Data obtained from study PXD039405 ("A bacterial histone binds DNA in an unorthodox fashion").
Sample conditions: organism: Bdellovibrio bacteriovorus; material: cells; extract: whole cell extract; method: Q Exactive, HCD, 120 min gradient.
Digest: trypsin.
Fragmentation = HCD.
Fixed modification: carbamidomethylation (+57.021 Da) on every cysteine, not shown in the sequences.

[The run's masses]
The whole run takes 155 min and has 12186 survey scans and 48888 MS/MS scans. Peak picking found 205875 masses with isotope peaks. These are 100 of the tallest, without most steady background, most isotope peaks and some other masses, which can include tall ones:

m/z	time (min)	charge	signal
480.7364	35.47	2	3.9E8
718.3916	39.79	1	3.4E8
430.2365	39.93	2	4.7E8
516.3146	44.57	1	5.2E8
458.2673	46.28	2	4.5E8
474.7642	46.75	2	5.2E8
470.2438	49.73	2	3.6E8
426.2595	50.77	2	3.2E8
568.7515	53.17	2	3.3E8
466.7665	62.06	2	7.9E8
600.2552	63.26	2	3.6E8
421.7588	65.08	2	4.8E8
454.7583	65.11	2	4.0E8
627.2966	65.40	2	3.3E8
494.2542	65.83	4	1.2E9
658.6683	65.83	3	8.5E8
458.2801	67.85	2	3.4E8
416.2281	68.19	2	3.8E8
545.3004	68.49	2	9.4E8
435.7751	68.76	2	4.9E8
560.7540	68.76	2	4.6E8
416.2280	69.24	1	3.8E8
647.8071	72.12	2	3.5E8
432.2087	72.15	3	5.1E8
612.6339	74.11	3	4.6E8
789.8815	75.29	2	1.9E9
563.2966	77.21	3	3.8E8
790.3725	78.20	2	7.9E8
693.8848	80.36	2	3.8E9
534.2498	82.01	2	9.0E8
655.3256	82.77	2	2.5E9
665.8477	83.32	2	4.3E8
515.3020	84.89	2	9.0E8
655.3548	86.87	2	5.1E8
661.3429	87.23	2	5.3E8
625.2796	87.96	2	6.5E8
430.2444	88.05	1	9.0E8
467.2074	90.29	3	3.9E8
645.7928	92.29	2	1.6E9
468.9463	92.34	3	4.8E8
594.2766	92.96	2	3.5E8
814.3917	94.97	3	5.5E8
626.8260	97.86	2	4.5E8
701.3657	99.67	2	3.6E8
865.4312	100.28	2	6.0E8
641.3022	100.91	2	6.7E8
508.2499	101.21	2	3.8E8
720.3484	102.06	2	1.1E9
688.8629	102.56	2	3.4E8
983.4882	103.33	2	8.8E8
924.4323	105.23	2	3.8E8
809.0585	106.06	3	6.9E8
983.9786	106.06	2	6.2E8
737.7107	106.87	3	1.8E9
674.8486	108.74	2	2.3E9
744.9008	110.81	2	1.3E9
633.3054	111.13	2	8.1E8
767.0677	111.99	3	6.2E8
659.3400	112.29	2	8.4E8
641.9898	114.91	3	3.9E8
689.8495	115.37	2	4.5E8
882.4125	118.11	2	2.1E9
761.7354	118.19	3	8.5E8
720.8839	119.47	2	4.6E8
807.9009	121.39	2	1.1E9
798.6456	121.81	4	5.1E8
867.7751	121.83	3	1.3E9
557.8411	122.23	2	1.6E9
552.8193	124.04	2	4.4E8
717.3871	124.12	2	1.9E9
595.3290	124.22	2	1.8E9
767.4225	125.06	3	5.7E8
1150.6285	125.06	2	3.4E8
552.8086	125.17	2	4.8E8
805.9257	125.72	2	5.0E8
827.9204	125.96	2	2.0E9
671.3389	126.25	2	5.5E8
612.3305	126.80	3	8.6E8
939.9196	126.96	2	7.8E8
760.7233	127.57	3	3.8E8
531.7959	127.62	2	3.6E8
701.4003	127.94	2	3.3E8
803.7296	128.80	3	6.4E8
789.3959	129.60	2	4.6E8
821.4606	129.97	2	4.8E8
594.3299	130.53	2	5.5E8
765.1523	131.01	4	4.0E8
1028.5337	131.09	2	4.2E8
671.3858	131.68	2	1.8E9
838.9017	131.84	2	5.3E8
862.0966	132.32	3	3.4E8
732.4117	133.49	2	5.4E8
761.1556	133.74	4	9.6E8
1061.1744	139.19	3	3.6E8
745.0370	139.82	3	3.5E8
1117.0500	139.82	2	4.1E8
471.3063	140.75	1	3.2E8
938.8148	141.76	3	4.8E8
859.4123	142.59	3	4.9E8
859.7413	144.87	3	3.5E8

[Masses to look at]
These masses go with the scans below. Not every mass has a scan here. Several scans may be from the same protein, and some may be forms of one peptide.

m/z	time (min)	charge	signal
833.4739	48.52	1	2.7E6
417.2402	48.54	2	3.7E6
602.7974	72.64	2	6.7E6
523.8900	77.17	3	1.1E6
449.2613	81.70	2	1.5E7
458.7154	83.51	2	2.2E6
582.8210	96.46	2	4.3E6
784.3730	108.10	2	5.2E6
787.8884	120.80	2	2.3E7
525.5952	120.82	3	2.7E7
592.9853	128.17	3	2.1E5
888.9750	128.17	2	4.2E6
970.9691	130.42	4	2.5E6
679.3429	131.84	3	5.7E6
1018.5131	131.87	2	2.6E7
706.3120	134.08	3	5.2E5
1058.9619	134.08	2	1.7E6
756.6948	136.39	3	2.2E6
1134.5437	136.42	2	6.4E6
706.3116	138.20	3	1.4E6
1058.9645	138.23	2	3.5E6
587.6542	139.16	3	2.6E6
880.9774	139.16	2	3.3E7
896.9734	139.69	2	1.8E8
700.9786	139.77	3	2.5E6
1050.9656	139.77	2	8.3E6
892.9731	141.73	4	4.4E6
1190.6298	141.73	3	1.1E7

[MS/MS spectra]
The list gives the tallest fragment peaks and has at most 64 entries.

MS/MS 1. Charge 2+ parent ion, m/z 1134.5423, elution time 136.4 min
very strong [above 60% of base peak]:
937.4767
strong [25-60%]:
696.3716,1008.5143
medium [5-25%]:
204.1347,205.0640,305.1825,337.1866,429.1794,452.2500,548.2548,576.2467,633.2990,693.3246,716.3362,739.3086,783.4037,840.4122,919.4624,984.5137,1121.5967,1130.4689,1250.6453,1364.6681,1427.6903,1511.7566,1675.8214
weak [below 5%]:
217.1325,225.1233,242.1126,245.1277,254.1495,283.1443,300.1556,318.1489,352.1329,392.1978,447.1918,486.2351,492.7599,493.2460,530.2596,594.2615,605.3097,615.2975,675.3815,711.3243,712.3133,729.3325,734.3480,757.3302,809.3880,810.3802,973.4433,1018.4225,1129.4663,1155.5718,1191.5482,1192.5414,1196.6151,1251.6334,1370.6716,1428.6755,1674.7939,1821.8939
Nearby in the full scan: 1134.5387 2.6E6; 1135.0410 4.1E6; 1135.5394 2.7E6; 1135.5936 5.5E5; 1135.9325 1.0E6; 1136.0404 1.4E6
Assigned peaks:
204.1347: y2 +GK
305.1825: y3 +T
452.2500: y4 +F
696.3716: y6 +PF
783.4037: y7 +S
937.4767: y9 +PG
1008.5143: y10 +A
1121.5967: y11 +L
1250.6453: y12 +E
1364.6681: y13 +N
1511.7566: y14 +F
1674.7939: y15 +Y
1821.8939: y16 +F
300.1556: b3 +ELG
447.1918: b4 +M(ox)
594.2615: b5 +F
757.3302: b6 +Y
1018.4225: b8 +FN
919.4624: y9-H2O
225.1233: b2-H2O
429.1794: b4-H2O
530.2596: b5-CH4SO
576.2467: b5-H2O
693.3246: b6-CH4SO
739.3086: b6-H2O
1129.4663: b9-H2O
729.3325: a6
205.0640: int(GM(ox))
217.1325: int(PF-CO)
242.1126: int(PGS)
245.1277: int(PF)
318.1489: int(LGM(ox))
352.1329: int(GM(ox)F)
392.1978: int(PFF)
486.2351: int(PGSPF)
493.2460: int(PFFT)
633.2990: int(PGSPFF)
1130.4689: b9-H2O 13C
Possible identities: {"ELGM(ox)FYFNELAPGSPFFTGK": "very high"}
Source protein: Threonine--tRNA ligase (thrS, Q6MML0)

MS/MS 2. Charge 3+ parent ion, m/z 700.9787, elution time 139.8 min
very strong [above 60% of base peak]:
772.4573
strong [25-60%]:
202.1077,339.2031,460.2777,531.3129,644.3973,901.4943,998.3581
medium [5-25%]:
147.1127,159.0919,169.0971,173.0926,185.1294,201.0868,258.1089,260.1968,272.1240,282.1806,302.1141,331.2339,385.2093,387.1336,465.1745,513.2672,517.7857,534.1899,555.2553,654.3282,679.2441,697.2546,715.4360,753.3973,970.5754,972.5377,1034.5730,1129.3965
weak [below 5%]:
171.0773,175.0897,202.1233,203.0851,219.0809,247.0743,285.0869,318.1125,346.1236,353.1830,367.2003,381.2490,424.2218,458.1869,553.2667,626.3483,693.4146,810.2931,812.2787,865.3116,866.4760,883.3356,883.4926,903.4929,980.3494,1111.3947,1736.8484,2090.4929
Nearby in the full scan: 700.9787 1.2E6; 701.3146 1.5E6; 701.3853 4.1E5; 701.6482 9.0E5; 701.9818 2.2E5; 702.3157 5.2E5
Assigned peaks:
147.1127: y1 +K
260.1968: y2 +L
331.2339: y3 +A
460.2777: y4 +E
531.3129: y5 +A
644.3973: y6 +L
715.4360: y7 +A
772.4573: y8 +G
901.4943: y9 +E
972.5377: y10 +A
534.1899: b5
697.2546: b6 +Y
883.3356: b7 +W
998.3581: b8 +D
1129.3965: b9 +M
883.4926: y9-H2O
387.1336: b4-H2O
679.2441: b6-H2O
865.3116: b7-H2O
980.3494: b8-H2O
1111.3947: b9-H2O
173.0926: int(AE-CO)
175.0897: int(MA-CO)
185.1294: int(AL)
201.0868: int(AE)
203.0851: int(MA)
219.0809: int(DM-CO)
247.0743: int(DM)
258.1089: int(AEG)
272.1240: int(AEA)
302.1141: int(WD)
318.1125: int(DMA)
346.1236: int(SEE)
385.2093: int(ALAE)
465.1745: int(YWD)
159.0919: W immonium
Possible identities: {"MGSEEYWDMAEGALAEALK": "very high"}
Source protein: Threonine--tRNA ligase (thrS, Q6MML0)

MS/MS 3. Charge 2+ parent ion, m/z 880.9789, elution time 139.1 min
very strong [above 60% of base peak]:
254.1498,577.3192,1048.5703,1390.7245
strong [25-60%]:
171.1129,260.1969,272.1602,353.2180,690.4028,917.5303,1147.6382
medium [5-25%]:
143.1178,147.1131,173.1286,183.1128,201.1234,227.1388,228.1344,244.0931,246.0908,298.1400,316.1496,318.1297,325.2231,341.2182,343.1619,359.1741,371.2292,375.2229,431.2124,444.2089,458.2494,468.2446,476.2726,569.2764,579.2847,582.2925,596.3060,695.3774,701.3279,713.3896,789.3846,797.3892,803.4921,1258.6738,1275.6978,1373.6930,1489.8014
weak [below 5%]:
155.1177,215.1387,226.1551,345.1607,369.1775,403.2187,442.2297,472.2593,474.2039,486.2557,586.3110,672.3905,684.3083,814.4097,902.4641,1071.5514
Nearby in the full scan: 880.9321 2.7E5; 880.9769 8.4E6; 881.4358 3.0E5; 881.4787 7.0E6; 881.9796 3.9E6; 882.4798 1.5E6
Assigned peaks:
147.1131: y1 +K
260.1969: y2 +I
375.2229: y3 +D
476.2726: y4 +T
577.3192: y5 +T
690.4028: y6 +I
803.4921: y7 +L
917.5303: y8 +N
1048.5703: y9 +M
1147.6382: y10 +V
1275.6978: y11 +Q
1390.7245: y12 +D
1489.8014: y13 +V
171.1129: b2 +GL
272.1602: b3 +T
371.2292: b4 +V
486.2557: b5 +D
713.3896: b7 +QV
1071.5514: b10 +MNL
672.3905: y6-H2O
1258.6738: y11-NH3
1373.6930: y12-NH3
254.1498: b3-H2O
353.2180: b4-H2O
468.2446: b5-H2O
596.3060: b6-H2O
695.3774: b7-H2O
143.1178: a2
173.1286: int(TV-CO)
183.1128: int(TV-H2O)
201.1234: int(TV)
215.1387: int(LT)
228.1344: int(QV)
244.0931: int(DQ)
246.0908: int(MN)
298.1400: int(TVD-H2O)
316.1496: int(TVD)
318.1297: int(TTD)
341.2182: int(NLI)
343.1619: int(VDQ)
345.1607: int(VMN)
359.1741: int(QVM)
431.2124: int(ITTD)
442.2297: int(VDQV)
444.2089: int(TVDQ)
472.2593: int(MNLI)
474.2039: int(DQVM)
Possible identities: {"GLTVDQVMNLITTDIK": "very high"}
Source protein: Threonine--tRNA ligase (thrS, Q6MML0)

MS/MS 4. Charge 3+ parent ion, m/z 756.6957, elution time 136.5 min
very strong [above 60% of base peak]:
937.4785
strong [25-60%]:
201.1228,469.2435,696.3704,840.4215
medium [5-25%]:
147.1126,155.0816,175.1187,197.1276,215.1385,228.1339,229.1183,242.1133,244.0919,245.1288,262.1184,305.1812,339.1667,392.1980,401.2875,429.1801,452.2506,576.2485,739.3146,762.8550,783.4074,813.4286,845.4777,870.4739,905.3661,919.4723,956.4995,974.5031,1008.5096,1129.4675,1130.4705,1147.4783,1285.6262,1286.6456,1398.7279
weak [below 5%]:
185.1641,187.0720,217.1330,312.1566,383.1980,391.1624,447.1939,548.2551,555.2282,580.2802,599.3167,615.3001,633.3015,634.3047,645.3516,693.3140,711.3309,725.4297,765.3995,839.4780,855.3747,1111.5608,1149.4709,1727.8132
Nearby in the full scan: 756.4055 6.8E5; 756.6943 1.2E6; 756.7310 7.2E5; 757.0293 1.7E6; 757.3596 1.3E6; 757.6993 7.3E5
The same neutral mass as scan 1, at another charge and at about the same time. The peaks in common include scan 1's b4, y3, y4, y6, y7, y9 and y10.
Assigned peaks:
147.1126: y1 +K
305.1812: y3 +TG
452.2506: y4 +F
599.3167: y5 +F
696.3704: y6 +P
783.4074: y7 +S
392.1980: y7++
840.4215: y8 +G
937.4785: y9 +P
469.2435: y9++
1008.5096: y10 +A
447.1939: b4
1147.4783: b9
765.3995: y7-H2O
383.1980: y7-H2O++
919.4723: y9-H2O
429.1801: b4-H2O
576.2485: b5-H2O
739.3146: b6-H2O
1129.4675: b9-H2O
215.1385: a2
155.0816: int(PG)
217.1330: int(PF-CO)
242.1133: int(PGS)
244.0919: int(NE)
245.1288: int(PF)
262.1184: int(FN)
339.1667: int(PGSP)
391.1624: int(FNE)
633.3015: int(PGSPFF)
1130.4705: b9-H2O 13C
Possible identities: {"ELGM(ox)FYFNELAPGSPFFTGK": "very high"}
Source protein: Threonine--tRNA ligase (thrS, Q6MML0)

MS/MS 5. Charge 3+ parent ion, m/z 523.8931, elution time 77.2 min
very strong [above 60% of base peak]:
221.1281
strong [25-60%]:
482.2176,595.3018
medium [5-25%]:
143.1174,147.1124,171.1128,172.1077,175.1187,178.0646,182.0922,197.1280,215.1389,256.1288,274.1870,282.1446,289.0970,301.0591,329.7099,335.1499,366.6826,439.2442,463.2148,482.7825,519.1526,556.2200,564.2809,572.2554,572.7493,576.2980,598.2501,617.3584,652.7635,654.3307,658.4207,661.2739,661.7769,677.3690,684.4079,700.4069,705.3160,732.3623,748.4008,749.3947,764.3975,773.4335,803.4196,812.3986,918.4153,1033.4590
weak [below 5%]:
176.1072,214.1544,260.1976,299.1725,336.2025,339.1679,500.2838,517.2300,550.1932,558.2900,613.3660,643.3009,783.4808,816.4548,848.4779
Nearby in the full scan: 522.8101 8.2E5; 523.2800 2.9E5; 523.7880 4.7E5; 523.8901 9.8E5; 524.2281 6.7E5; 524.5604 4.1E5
Assigned peaks:
175.1187: y1 +R
335.1499: y2 +C
482.2176: y3 +F
595.3018: y4 +I
732.3623: y5 +H
366.6826: y5++
1033.4590: y8 +DDA
517.2300: y8++
661.2739: y10++ +CQ
572.2554: y9-H2O++
572.7493: y9-NH3++
652.7635: y10-NH3++
221.1281: a2
289.0970: int(CQ)
519.1526: int(CQDD)
661.7769: y10++ 13C
Possible identities: {"TFCQDDAHIFCR": "very high"}
Source protein: Threonine--tRNA ligase (thrS, Q6MML0)

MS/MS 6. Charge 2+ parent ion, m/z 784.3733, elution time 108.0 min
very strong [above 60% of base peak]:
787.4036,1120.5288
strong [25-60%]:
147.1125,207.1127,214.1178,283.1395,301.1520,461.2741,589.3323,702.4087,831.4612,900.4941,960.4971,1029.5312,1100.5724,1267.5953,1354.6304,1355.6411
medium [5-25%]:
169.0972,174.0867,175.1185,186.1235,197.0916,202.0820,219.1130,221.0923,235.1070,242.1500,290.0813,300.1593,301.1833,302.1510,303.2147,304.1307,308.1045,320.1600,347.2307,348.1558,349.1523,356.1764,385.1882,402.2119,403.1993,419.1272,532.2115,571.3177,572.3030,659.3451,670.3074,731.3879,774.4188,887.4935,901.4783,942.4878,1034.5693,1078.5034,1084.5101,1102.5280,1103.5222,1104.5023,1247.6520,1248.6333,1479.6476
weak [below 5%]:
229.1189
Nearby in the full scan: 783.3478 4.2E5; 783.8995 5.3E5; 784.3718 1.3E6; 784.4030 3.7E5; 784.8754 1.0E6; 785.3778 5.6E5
Assigned peaks:
147.1125: y1 +K
347.2307: y3 +SL
461.2741: y4 +N
589.3323: y5 +Q
702.4087: y6 +L
831.4612: y7 +E
960.4971: y8 +E
1120.5288: y9 +C
1267.5953: y10 +F
1354.6304: y11 +S
214.1178: b2 +VN
301.1520: b3 +S
571.3177: y5-H2O
572.3030: y5-NH3
942.4878: y8-H2O
1102.5280: y9-H2O
1103.5222: y9-NH3
197.0916: b2-NH3
283.1395: b3-H2O
186.1235: a2
174.0867: int(NS-CO)
202.0820: int(NS)
207.1127: int(SF-CO)
235.1070: int(SF)
242.1500: int(LQ)
290.0813: int(CE)
308.1045: int(FC)
349.1523: int(NSF)
1355.6411: y11 13C
Possible identities: {"VNSFCEELQNSLK": "very high"}
Source protein: Threonine--tRNA ligase (thrS, Q6MML0)

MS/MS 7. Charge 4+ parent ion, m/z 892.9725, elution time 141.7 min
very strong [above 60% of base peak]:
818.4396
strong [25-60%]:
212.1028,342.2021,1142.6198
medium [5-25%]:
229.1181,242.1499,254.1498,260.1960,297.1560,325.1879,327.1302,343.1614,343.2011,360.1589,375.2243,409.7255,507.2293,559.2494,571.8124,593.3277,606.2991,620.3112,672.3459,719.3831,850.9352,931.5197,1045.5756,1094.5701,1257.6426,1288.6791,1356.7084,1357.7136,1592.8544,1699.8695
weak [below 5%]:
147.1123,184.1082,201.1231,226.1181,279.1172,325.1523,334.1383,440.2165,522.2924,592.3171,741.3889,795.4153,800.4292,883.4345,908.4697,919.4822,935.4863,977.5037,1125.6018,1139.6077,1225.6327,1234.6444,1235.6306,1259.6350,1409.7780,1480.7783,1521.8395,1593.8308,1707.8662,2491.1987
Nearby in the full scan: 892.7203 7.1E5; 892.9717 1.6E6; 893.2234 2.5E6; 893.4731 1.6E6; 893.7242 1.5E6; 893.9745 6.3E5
Assigned peaks:
147.1123: y1 +K
260.1960: y2 +L
375.2243: y3 +D
522.2924: y4 +F
593.3277: y5 +A
818.4396: y7 +PQ
409.7255: y7++
931.5197: y8 +L
1045.5756: y9 +N
1142.6198: y10 +P
571.8124: y10++
1257.6426: y11 +D
1356.7084: y12 +V
229.1181: b2 +LD
342.2021: b3 +I
620.3112: b5 +MF
719.3831: b6 +V
1288.6791: b11
1699.8695: b14 +PWQ
935.4863: b16++ +LG
800.4292: y7-H2O
1125.6018: y10-NH3
977.5037: b17-NH3++
201.1231: a2
592.3171: a5
184.1082: int(PN-CO)
212.1028: int(PN)
226.1181: int(PQ)
242.1499: int(QL)
279.1172: int(MF)
297.1560: int(PQA)
325.1879: int(PNL)
327.1302: int(DPN)
334.1383: int(AFD)
343.1614: int(QVD)
360.1589: int(DIM)
440.2165: int(QVDP)
507.2293: int(DIMF)
559.2494: int(PQAFD)
1357.7136: y12 13C
Possible identities: {"LDIMFVDALNRPWQLGTLQVDPNLPQAFDLK via the M+1 peak": "very high"}
Source protein: Threonine--tRNA ligase (thrS, Q6MML0)

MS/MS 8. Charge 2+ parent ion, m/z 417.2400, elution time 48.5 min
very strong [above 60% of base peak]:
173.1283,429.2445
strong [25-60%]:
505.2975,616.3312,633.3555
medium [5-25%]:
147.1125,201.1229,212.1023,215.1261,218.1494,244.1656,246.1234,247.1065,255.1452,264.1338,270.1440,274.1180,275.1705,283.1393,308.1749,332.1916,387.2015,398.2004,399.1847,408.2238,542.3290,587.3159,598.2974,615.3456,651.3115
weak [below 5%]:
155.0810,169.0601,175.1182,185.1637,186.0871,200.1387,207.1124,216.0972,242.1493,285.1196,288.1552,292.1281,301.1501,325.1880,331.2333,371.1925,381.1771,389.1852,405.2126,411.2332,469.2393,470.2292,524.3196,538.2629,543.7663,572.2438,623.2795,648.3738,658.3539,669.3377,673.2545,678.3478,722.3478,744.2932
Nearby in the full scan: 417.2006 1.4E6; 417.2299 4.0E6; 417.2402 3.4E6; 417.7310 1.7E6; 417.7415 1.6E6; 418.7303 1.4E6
Assigned peaks:
147.1125: y1 +K
218.1494: y2 +A
331.2333: y3 +L
505.2975: y5 +SS
633.3555: y6 +Q
201.1229: b2 +SL
616.3312: b6
200.1387: y2-H2O
615.3456: y6-H2O
308.1749: y6-H2O++
398.2004: b4-H2O
399.1847: b4-NH3
173.1283: a2
216.0972: int(QS)
242.1493: int(LQ)
270.1440: int(SSL-H2O)
288.1552: int(SSL)
Possible identities: {"SLQSSLAK": "high"}
Source protein: Threonine--tRNA ligase (thrS, Q6MML0)
Apparently also in the isolation window: QYLPGGAK, 2+, precursor 417.23. Ions: y3 275.1705, b2 292.1281, y4 332.1916, b3 405.2126, y5 429.2445, y6 542.3290

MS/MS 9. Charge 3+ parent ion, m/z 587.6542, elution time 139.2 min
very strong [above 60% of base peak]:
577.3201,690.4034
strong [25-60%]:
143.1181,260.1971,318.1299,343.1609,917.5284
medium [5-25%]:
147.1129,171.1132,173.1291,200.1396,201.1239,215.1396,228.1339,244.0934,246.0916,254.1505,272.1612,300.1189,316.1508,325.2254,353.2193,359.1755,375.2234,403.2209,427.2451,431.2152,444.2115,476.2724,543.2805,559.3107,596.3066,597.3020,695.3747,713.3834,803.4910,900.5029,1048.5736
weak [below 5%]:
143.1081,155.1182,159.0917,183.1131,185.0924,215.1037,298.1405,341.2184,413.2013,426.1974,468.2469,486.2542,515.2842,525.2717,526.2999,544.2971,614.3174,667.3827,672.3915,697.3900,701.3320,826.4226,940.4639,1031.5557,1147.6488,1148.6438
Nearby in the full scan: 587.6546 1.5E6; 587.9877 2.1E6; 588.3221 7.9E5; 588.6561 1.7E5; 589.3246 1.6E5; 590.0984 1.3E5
The same neutral mass as scan 3, in a different charge state and at about the same time. Recurring here: that scan's y3, y4, y5, y6, y7, y8, y9 and y10.
Assigned peaks:
147.1129: y1 +K
260.1971: y2 +I
375.2234: y3 +D
476.2724: y4 +T
577.3201: y5 +T
690.4034: y6 +I
803.4910: y7 +L
917.5284: y8 +N
1048.5736: y9 +M
1147.6488: y10 +V
171.1132: b2 +GL
272.1612: b3 +T
486.2542: b5 +VD
614.3174: b6 +Q
713.3834: b7 +V
559.3107: y5-H2O
672.3915: y6-H2O
900.5029: y8-NH3
254.1505: b3-H2O
353.2193: b4-H2O
468.2469: b5-H2O
596.3066: b6-H2O
695.3747: b7-H2O
940.4639: b9-H2O
143.1181: a2
173.1291: int(TV-CO)
183.1131: int(TV-H2O)
200.1396: int(QV-CO)
201.1239: int(TV)
215.1037: int(VD)
215.1396: int(LT)
228.1339: int(QV)
244.0934: int(DQ)
246.0916: int(MN)
298.1405: int(TVD-H2O)
300.1189: int(TTD-H2O)
316.1508: int(TVD)
318.1299: int(TTD)
341.2184: int(NLI)
343.1609: int(VDQ)
359.1755: int(QVM)
431.2152: int(ITTD)
444.2115: int(TVDQ)
Possible identities: {"GLTVDQVMNLITTDIK": "very high"}
Source protein: Threonine--tRNA ligase (thrS, Q6MML0)

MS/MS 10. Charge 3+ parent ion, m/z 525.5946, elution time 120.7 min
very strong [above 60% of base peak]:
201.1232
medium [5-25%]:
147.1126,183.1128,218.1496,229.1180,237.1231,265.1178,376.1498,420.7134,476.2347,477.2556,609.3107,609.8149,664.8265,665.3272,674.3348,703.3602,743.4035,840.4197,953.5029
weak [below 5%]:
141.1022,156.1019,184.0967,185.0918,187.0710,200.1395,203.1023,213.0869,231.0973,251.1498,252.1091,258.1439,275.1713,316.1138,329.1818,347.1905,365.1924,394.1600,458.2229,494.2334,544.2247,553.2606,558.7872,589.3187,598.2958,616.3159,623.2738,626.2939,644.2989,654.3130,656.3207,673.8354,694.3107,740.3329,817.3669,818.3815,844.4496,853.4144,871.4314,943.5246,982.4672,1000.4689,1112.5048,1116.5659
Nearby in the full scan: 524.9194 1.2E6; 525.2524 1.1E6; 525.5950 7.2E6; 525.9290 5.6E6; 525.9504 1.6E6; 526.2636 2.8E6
Assigned peaks:
147.1126: y1 +K
218.1496: y2 +A
347.1905: y3 +E
476.2347: y4 +E
589.3187: y5 +I
703.3602: y6 +N
840.4197: y7 +H
420.7134: y7++
953.5029: y8 +L
477.2556: y8++
1116.5659: y9 +Y
558.7872: y9++
609.3107: y10++ +T
673.8354: y11++ +E
229.1180: b2 +DL
200.1395: y2-H2O
329.1818: y3-H2O
458.2229: y4-H2O
664.8265: y11-H2O++
201.1232: a2
203.1023: int(ET-CO)
213.0869: int(ET-H2O)
231.0973: int(ET)
237.1231: int(TY-CO)
251.1498: int(LH)
252.1091: int(HN)
265.1178: int(TY)
365.1924: int(LHN)
376.1498: int(ETY-H2O)
394.1600: int(ETY)
494.2334: int(HNIE)
609.8149: y10++ 13C
665.3272: y11-H2O++ 13C
674.3348: y11++ 13C
Possible identities: {"DLETYLHNIEEAK": "very high"}
Source protein: Threonine--tRNA ligase (thrS, Q6MML0)

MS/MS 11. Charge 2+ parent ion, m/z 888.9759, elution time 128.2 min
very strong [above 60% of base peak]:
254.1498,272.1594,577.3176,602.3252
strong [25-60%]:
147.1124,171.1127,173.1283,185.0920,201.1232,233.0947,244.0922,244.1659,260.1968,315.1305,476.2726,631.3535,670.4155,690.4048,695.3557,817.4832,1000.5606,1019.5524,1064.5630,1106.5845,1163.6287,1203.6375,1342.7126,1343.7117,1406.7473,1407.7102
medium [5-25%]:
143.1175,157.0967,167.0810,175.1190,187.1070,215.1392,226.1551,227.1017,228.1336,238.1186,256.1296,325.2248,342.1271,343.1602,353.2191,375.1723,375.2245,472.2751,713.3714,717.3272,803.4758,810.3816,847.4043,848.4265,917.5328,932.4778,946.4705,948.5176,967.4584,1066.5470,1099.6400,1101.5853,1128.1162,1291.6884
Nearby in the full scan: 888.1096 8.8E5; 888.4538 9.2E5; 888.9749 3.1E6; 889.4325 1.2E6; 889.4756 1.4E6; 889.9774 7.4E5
Against scan 3, the neutral mass is about 15.99 Da heavier. Shared peaks include scan 3's y1, y2, y3, y4, y5, y6, y7 and y8. Shifted by that mass: that scan's y9 to 1064.5630, y10 to 1163.6287, y11 to 1291.6884.
Assigned peaks:
147.1124: y1 +K
260.1968: y2 +I
375.2245: y3 +D
476.2726: y4 +T
577.3176: y5 +T
690.4048: y6 +I
803.4758: y7 +L
917.5328: y8 +N
1064.5630: y9 +M(ox)
1163.6287: y10 +V
1291.6884: y11 +Q
171.1127: b2 +GL
272.1594: b3 +T
713.3714: b7
1000.5606: y9-CH4SO
1099.6400: y10-CH4SO
1342.7126: y12-CH4SO
695.3557: y12-NH3++
254.1498: b3-H2O
353.2191: b4-H2O
143.1175: a2
244.1659: a3
173.1283: int(TV-CO)
201.1232: int(TV)
215.1392: int(LT)
228.1336: int(QV)
244.0922: int(DQ)
343.1602: int(VDQ)
1343.7117: y12-CH4SO 13C
Possible identities: {"GLTVDQVM(ox)NLITTDIK": "very high"}
Source protein: Threonine--tRNA ligase (thrS, Q6MML0)

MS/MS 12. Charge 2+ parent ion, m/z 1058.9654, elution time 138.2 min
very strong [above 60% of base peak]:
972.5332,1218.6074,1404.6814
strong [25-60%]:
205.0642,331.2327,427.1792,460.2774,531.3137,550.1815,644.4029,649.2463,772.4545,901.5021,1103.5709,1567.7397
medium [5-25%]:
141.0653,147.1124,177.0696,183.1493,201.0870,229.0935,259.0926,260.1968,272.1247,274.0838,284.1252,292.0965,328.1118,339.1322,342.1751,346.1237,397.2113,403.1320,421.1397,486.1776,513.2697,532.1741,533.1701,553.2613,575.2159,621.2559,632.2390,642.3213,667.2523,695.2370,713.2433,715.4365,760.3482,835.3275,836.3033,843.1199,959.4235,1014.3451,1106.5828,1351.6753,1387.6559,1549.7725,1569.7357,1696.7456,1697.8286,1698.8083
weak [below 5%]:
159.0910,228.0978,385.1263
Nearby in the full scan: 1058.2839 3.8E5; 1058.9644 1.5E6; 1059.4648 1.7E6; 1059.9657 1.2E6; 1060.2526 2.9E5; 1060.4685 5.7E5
Compared with scan 2, the neutral mass is about 16.00 Da heavier. Recurring here: scan 2's y3, y4, y5, y6, y7, y8, y9 and y10. Shifted by that mass: scan 2's b5 to 550.1815, b6 to 713.2433, b8 to 1014.3451.
Assigned peaks:
147.1124: y1 +K
260.1968: y2 +L
331.2327: y3 +A
460.2774: y4 +E
531.3137: y5 +A
644.4029: y6 +L
715.4365: y7 +A
772.4545: y8 +G
901.5021: y9 +E
972.5332: y10 +A
1103.5709: y11 +M
1218.6074: y12 +D
1404.6814: y13 +W
1567.7397: y14 +Y
205.0642: b2 +M(ox)G
292.0965: b3 +S
421.1397: b4 +E
550.1815: b5 +E
713.2433: b6 +Y
1014.3451: b8 +WD
1387.6559: y13-NH3
141.0653: b2-CH4SO
228.0978: b3-CH4SO
274.0838: b3-H2O
403.1320: b4-H2O
532.1741: b5-H2O
649.2463: b6-CH4SO
695.2370: b6-H2O
835.3275: b7-CH4SO
177.0696: a2
201.0870: int(AE)
259.0926: int(EE)
272.1247: int(AEA)
328.1118: int(SEE-H2O)
346.1237: int(SEE)
159.0910: W immonium
Possible identities: {"M(ox)GSEEYWDMAEGALAEALK": "very high"}
Source protein: Threonine--tRNA ligase (thrS, Q6MML0)

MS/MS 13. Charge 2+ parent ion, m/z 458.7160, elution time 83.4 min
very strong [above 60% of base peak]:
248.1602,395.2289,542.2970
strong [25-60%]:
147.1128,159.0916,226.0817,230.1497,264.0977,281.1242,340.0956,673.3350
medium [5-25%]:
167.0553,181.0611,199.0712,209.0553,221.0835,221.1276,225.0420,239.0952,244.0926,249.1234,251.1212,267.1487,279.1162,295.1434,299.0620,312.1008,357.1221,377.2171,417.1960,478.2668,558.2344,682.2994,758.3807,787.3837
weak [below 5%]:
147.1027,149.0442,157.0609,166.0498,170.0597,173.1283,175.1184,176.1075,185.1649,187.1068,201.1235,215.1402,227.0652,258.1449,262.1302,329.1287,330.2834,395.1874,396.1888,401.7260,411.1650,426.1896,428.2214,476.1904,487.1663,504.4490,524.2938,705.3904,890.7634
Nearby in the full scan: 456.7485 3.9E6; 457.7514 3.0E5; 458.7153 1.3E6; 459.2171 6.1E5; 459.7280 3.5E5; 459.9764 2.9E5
Assigned peaks:
147.1128: y1 +K
248.1602: y2 +T
395.2289: y3 +F
542.2970: y4 +F
673.3350: y5 +M
787.3837: y6 +N
244.0926: b2 +EN
230.1497: y2-H2O
377.2171: y3-H2O
226.0817: b2-H2O
227.0652: b2-NH3
357.1221: b3-H2O
221.1276: int(FT-CO)
249.1234: int(FT)
251.1212: int(MF-CO)
267.1487: int(FF-CO)
279.1162: int(MF)
295.1434: int(FF)
396.1888: int(FFT)
Possible identities: {"ENMFFTK": "very high"}
Source protein: Threonine--tRNA ligase (thrS, Q6MML0)

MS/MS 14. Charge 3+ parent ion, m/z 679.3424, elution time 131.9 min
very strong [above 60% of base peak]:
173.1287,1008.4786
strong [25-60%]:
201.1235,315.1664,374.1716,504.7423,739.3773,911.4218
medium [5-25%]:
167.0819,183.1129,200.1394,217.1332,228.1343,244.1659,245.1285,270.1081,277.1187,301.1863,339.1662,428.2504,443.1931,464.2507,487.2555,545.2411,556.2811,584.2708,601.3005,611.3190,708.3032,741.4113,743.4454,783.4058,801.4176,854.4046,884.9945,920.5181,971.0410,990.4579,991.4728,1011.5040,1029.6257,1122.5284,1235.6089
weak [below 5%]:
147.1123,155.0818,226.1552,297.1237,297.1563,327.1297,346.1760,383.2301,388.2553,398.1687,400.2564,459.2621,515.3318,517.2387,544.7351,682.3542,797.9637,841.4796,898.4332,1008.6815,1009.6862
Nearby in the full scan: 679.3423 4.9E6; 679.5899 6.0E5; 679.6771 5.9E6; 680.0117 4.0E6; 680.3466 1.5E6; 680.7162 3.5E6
Assigned peaks:
147.1123: y1 +K
244.1659: y2 +P
301.1863: y3 +G
464.2507: y4 +Y
611.3190: y5 +F
682.3542: y6 +A
739.3773: y7 +G
854.4046: y8 +D
911.4218: y9 +G
1008.4786: y10 +P
504.7423: y10++
1122.5284: y11 +N
1235.6089: y12 +L
201.1235: b2 +SL
315.1664: b3 +N
428.2504: b4 +L
801.4176: b7 +PFE
226.1552: y2-H2O
183.1129: b2-H2O
297.1563: b3-H2O
783.4058: b7-H2O
173.1287: a2
400.2564: a4
155.0818: int(PG)
200.1394: int(LN-CO)
217.1332: int(PF-CO)
228.1343: int(LN)
245.1285: int(PF)
270.1081: int(PGD)
277.1187: int(FE)
327.1297: int(PGDG)
374.1716: int(PFE)
398.1687: int(PGDGA)
487.2555: int(LPFE)
601.3005: int(PFELN)
Possible identities: {"SLNLPFELNPGDGAFYGPK": "very high"}
Source protein: Threonine--tRNA ligase (thrS, Q6MML0)

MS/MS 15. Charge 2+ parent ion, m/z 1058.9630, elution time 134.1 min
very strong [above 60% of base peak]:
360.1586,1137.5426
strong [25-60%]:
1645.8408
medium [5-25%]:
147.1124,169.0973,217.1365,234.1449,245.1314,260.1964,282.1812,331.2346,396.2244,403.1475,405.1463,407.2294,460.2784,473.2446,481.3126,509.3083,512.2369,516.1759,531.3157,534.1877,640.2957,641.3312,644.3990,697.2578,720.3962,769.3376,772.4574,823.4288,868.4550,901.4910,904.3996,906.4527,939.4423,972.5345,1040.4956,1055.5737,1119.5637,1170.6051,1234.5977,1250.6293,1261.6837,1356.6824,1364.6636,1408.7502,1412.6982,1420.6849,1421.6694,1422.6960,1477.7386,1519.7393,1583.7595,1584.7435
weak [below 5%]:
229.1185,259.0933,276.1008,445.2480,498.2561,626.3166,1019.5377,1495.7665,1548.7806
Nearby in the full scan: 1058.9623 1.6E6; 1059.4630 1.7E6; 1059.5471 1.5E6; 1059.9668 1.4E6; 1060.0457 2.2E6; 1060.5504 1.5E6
Same precursor as scan 12, but 4 min earlier. A modification may sit on another residue here, which would move the fragments between the two sites. Recurring here: scan 12's y2, y3, y4, y5, y6, y8, y9 and y10.
Assigned peaks:
147.1124: y1 +K
260.1964: y2 +L
331.2346: y3 +A
460.2784: y4 +E
531.3157: y5 +A
644.3990: y6 +L
772.4574: y8 +GA
901.4910: y9 +E
972.5345: y10 +A
1119.5637: y11 +M(ox)
1234.5977: y12 +D
1420.6849: y13 +W
1583.7595: y14 +Y
276.1008: b3 +MGS
405.1463: b4 +E
534.1877: b5 +E
697.2578: b6 +Y
1055.5737: y11-CH4SO
1170.6051: y12-CH4SO
1356.6824: y13-CH4SO
1519.7393: y14-CH4SO
516.1759: b5-H2O
403.1475: int(GSEE)
Possible identities: {"MGSEEYWDM(ox)AEGALAEALK": "very high"}
Source protein: Threonine--tRNA ligase (thrS, Q6MML0)
Apparently also in the isolation window: MIDLPALNLPTGLEQYDSK, 2+, precursor 1059.54. Ions: y2 234.1449, b2 245.1314, b3 360.1586, b4 473.2446, y4 512.2369, y5 640.2957, b6 641.3312, y6 769.3376, y8 939.4423, y9 1040.4956, y10 1137.5426, y11 1250.6293, y12 1364.6636, y15 1645.8408

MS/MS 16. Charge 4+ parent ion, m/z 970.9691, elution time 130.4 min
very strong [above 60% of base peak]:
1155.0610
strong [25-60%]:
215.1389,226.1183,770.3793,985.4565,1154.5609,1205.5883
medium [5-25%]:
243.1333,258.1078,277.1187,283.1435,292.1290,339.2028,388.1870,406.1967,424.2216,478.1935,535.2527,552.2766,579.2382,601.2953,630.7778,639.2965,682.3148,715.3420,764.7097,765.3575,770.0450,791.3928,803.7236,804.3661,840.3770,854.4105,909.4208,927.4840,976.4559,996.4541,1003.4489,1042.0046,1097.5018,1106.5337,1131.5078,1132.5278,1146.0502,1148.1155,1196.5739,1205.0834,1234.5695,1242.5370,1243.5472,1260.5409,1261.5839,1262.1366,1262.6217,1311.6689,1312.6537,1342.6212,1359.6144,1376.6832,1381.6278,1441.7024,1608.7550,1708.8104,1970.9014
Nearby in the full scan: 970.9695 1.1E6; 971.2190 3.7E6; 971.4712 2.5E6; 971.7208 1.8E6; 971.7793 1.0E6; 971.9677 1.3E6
Assigned peaks:
424.2216: y3 +NYK
552.2766: y4 +Q
715.3420: y5 +Y
909.4208: y7 +GH
996.4541: y8 +S
1097.5018: y9 +T
1234.5695: y10 +H
1381.6278: y11 +F
1608.7550: y13 +NL
854.4105: y14++ +V
985.4565: y16++ +FD
1042.0046: y17++ +I
1154.5609: y19++ +PQ
770.0450: y19+++
1205.0834: y20++ +T
803.7236: y20+++
243.1333: b2 +EL
406.1967: b3 +Y
682.3148: b5 +FE
840.3770: b7 +TG
1003.4489: b8 +Y
1131.5078: b9 +Q
1260.5409: b10 +E
1359.6144: b11 +V
976.4559: y16-H2O++
1146.0502: y19-NH3++
1196.5739: y20-NH3++
388.1870: b3-H2O
535.2527: b4-H2O
1242.5370: b10-H2O
215.1389: a2
226.1183: int(PQ)
258.1078: int(QE)
277.1187: int(FE)
292.1290: int(YQ)
339.2028: int(PQI)
478.1935: int(GYQE)
601.2953: int(PQIFD)
770.3793: y19+++ 13C
1155.0610: y19++ 13C
1205.5883: y20++ 13C
1243.5472: b10-H2O 13C
Possible identities: {"ELYFETGYQEVITPQIFDVNLFHTSGHYQNYK": "very high"}
Source protein: Threonine--tRNA ligase (thrS, Q6MML0)

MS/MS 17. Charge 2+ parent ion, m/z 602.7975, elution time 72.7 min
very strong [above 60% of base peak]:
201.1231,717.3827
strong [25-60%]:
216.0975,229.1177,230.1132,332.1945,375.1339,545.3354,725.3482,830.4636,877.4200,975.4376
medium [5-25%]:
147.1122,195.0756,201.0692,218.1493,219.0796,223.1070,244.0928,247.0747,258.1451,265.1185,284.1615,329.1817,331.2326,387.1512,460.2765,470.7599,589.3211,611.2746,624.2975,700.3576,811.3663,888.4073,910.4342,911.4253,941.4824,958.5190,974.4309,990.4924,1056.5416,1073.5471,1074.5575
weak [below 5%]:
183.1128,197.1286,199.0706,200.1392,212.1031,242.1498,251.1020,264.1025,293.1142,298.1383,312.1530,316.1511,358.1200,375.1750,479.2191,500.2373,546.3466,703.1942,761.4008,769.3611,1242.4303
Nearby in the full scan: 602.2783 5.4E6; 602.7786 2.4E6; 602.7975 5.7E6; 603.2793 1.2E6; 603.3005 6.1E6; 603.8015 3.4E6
Assigned peaks:
147.1122: y1 +K
218.1493: y2 +A
331.2326: y3 +I
460.2765: y4 +E
589.3211: y5 +E
717.3827: y6 +Q
830.4636: y7 +L
958.5190: y8 +Q
1073.5471: y9 +D
247.0747: b2 +MD
375.1339: b3 +Q
200.1392: y2-H2O
201.1231: y2-NH3
700.3576: y6-NH3
941.4824: y8-NH3
470.7599: y8-H2O++
219.0796: a2
216.0975: int(DQ-CO)
242.1498: int(QL)
244.0928: int(DQ)
387.1512: int(QEE)
500.2373: int(LQEE)
Possible identities: {"MDQLQEEIAK": "very high"}
Source protein: Threonine--tRNA ligase (thrS, Q6MML0)

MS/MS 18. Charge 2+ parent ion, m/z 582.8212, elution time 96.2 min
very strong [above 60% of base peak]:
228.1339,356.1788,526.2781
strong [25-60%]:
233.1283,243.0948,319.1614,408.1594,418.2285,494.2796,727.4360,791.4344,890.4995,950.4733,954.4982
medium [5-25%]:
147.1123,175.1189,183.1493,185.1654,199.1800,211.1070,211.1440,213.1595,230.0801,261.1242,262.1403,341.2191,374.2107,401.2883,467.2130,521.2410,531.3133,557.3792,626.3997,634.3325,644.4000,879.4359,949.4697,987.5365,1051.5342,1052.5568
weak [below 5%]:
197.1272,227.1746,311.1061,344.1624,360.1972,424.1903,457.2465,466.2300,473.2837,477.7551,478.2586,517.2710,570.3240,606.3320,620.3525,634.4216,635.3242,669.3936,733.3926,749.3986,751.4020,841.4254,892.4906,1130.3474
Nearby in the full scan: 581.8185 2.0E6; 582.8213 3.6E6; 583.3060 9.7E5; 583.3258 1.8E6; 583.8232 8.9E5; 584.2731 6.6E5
Assigned peaks:
147.1123: y1 +K
262.1403: y2 +D
319.1614: y3 +G
418.2285: y4 +V
531.3133: y5 +I
644.4000: y6 +I
791.4344: y7 +M(ox)
954.4982: y8 +Y
477.7551: y8++
1051.5342: y9 +P
526.2781: y9++
211.1440: b2 +IP
374.2107: b3 +Y
521.2410: b4 +M(ox)
634.3325: b5 +I
626.3997: y6-H2O
727.4360: y7-CH4SO
890.4995: y8-CH4SO
494.2796: y9-CH4SO++
517.2710: y9-H2O++
457.2465: b4-CH4SO
183.1493: a2
606.3320: a5
408.1594: int(PYM(ox))
424.1903: int(YM(ox)I)
733.3926: int(PYM(ox)IIV)
478.2586: y8++ 13C
Possible identities: {"IPYM(ox)IIVGDK": "very high"}
Source protein: Threonine--tRNA ligase (thrS, Q6MML0)
Apparently also in the isolation window: VLAEEFIQGR, 2+, precursor 581.32. Ions: y1 175.1189, b2 213.1595, y3 360.1972, y4 473.2837, y5 620.3525, y6 749.3986, y8 949.4697

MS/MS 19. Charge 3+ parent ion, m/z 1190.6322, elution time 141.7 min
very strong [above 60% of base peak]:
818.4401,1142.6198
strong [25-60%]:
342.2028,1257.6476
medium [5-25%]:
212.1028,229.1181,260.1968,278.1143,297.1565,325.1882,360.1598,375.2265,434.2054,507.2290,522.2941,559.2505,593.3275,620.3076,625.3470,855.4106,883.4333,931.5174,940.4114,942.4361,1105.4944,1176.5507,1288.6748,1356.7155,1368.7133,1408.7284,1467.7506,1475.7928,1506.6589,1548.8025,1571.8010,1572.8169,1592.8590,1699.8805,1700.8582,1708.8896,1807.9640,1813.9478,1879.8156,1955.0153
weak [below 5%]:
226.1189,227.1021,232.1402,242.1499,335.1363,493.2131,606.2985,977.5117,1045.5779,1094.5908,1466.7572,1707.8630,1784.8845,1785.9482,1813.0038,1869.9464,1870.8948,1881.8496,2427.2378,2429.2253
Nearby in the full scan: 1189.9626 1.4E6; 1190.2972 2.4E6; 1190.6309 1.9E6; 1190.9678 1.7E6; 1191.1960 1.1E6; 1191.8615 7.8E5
Assigned peaks:
260.1968: y2 +LK
375.2265: y3 +D
522.2941: y4 +F
593.3275: y5 +A
818.4401: y7 +PQ
931.5174: y8 +L
1045.5779: y9 +N
1142.6198: y10 +P
1257.6476: y11 +D
1356.7155: y12 +V
229.1181: b2 +LD
342.2028: b3 +I
620.3076: b5 +MF
1288.6748: b11
1571.8010: b13 +PW
1699.8805: b14 +Q
1869.9464: b16 +LG
1466.7572: y13-H2O
1467.7506: y13-NH3
1368.7133: b12-NH3
977.5117: b17-NH3++
212.1028: int(PN)
226.1189: int(PQ)
242.1499: int(QL)
297.1565: int(PQA)
325.1882: int(PNL)
360.1598: int(DIM)
493.2131: int(MFVD)
507.2290: int(DIMF)
559.2505: int(PQAFD)
1572.8169: b13 13C
Possible identities: {"LDIMFVDALNRPWQLGTLQVDPNLPQAFDLK via the M+2 peak": "high", "LDIMFVDALNRPWQ(deam)LGTLQVDPNLPQAFDLK via the M+1 peak": "very low"}
Either deamidation, or the instrument picked a heavier isotope.
Source protein: Threonine--tRNA ligase (thrS, Q6MML0)

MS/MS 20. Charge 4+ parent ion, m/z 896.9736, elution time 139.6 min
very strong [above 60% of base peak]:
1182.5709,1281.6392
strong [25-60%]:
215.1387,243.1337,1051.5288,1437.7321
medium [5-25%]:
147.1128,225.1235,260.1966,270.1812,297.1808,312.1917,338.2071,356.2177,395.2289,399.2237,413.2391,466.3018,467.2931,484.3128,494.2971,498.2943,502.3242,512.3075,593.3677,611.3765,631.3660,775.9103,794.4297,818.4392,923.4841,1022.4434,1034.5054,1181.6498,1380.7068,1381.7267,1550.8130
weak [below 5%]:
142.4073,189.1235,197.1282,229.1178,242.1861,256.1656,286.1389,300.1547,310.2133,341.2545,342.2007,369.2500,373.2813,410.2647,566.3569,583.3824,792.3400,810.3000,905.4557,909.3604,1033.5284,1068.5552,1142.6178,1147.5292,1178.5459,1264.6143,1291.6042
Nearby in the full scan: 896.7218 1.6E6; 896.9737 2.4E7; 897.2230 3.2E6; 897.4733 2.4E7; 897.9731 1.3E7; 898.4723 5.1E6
Assigned peaks:
147.1128: y1 +K
260.1966: y2 +L
818.4392: y7
1142.6178: y10 +PNL
229.1178: b2 +LD
342.2007: b3 +I
242.1861: y2-H2O
Possible identities: {"LDIM(ox)FVDALNRPWQLGTLQVDPNLPQAFDLK via the M+1 peak": "low", "LDIMFVDALNRPW(ox)QLGTLQVDPNLPQAFDLK via the M+1 peak": "very low"}
Too few site-determining ions to place the modification firmly.
Source protein: Threonine--tRNA ligase (thrS, Q6MML0), if the peptide is right

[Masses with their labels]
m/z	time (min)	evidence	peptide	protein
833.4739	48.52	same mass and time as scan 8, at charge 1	SLQSSLAK	thrS
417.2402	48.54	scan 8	SLQSSLAK	thrS
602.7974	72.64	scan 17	MDQLQEEIAK	thrS
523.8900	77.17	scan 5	TFCQDDAHIFCR	thrS
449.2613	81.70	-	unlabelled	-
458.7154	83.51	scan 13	ENMFFTK	thrS
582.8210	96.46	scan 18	IPYM(ox)IIVGDK	thrS
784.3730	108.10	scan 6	VNSFCEELQNSLK	thrS
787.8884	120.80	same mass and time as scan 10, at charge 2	DLETYLHNIEEAK	thrS
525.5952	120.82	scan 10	DLETYLHNIEEAK	thrS
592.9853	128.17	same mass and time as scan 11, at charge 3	GLTVDQVM(ox)NLITTDIK	thrS
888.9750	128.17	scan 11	GLTVDQVM(ox)NLITTDIK	thrS
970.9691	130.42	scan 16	ELYFETGYQEVITPQIFDVNLFHTSGHYQNYK	thrS
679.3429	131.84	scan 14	SLNLPFELNPGDGAFYGPK	thrS
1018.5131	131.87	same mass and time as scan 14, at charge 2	SLNLPFELNPGDGAFYGPK	thrS
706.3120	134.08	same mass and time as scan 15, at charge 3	MGSEEYWDM(ox)AEGALAEALK	thrS
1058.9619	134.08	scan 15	MGSEEYWDM(ox)AEGALAEALK	thrS
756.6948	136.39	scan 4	ELGM(ox)FYFNELAPGSPFFTGK	thrS
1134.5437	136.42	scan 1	ELGM(ox)FYFNELAPGSPFFTGK	thrS
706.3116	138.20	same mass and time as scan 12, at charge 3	M(ox)GSEEYWDMAEGALAEALK	thrS
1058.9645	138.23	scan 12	M(ox)GSEEYWDMAEGALAEALK	thrS
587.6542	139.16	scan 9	GLTVDQVMNLITTDIK	thrS
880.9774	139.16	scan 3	GLTVDQVMNLITTDIK	thrS
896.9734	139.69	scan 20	LDIM(ox)FVDALNRPWQLGTLQVDPNLPQAFDLK via the M+1 peak (only a guess)	thrS, if the peptide is right
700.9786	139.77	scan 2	MGSEEYWDMAEGALAEALK	thrS
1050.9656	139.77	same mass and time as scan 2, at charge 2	MGSEEYWDMAEGALAEALK	thrS
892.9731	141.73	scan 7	LDIMFVDALNRPWQLGTLQVDPNLPQAFDLK via the M+1 peak	thrS
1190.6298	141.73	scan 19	LDIMFVDALNRPWQLGTLQVDPNLPQAFDLK via the M+2 peak	thrS

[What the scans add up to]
- Scans 1, 2, 3, 4, 5, 6, 7, 8, 9, 10, 11, 12, 13, 14, 15, 16, 17, 18 and 19: 13 peptides of Threonine--tRNA ligase (thrS, Q6MML0). These scans cover residues 236-248, 258-277, 291-329, 386-407, 436-504, 559-571, 598-607, 626-641 and 644-651 of its 656 residues. Scan 20 may belong here too.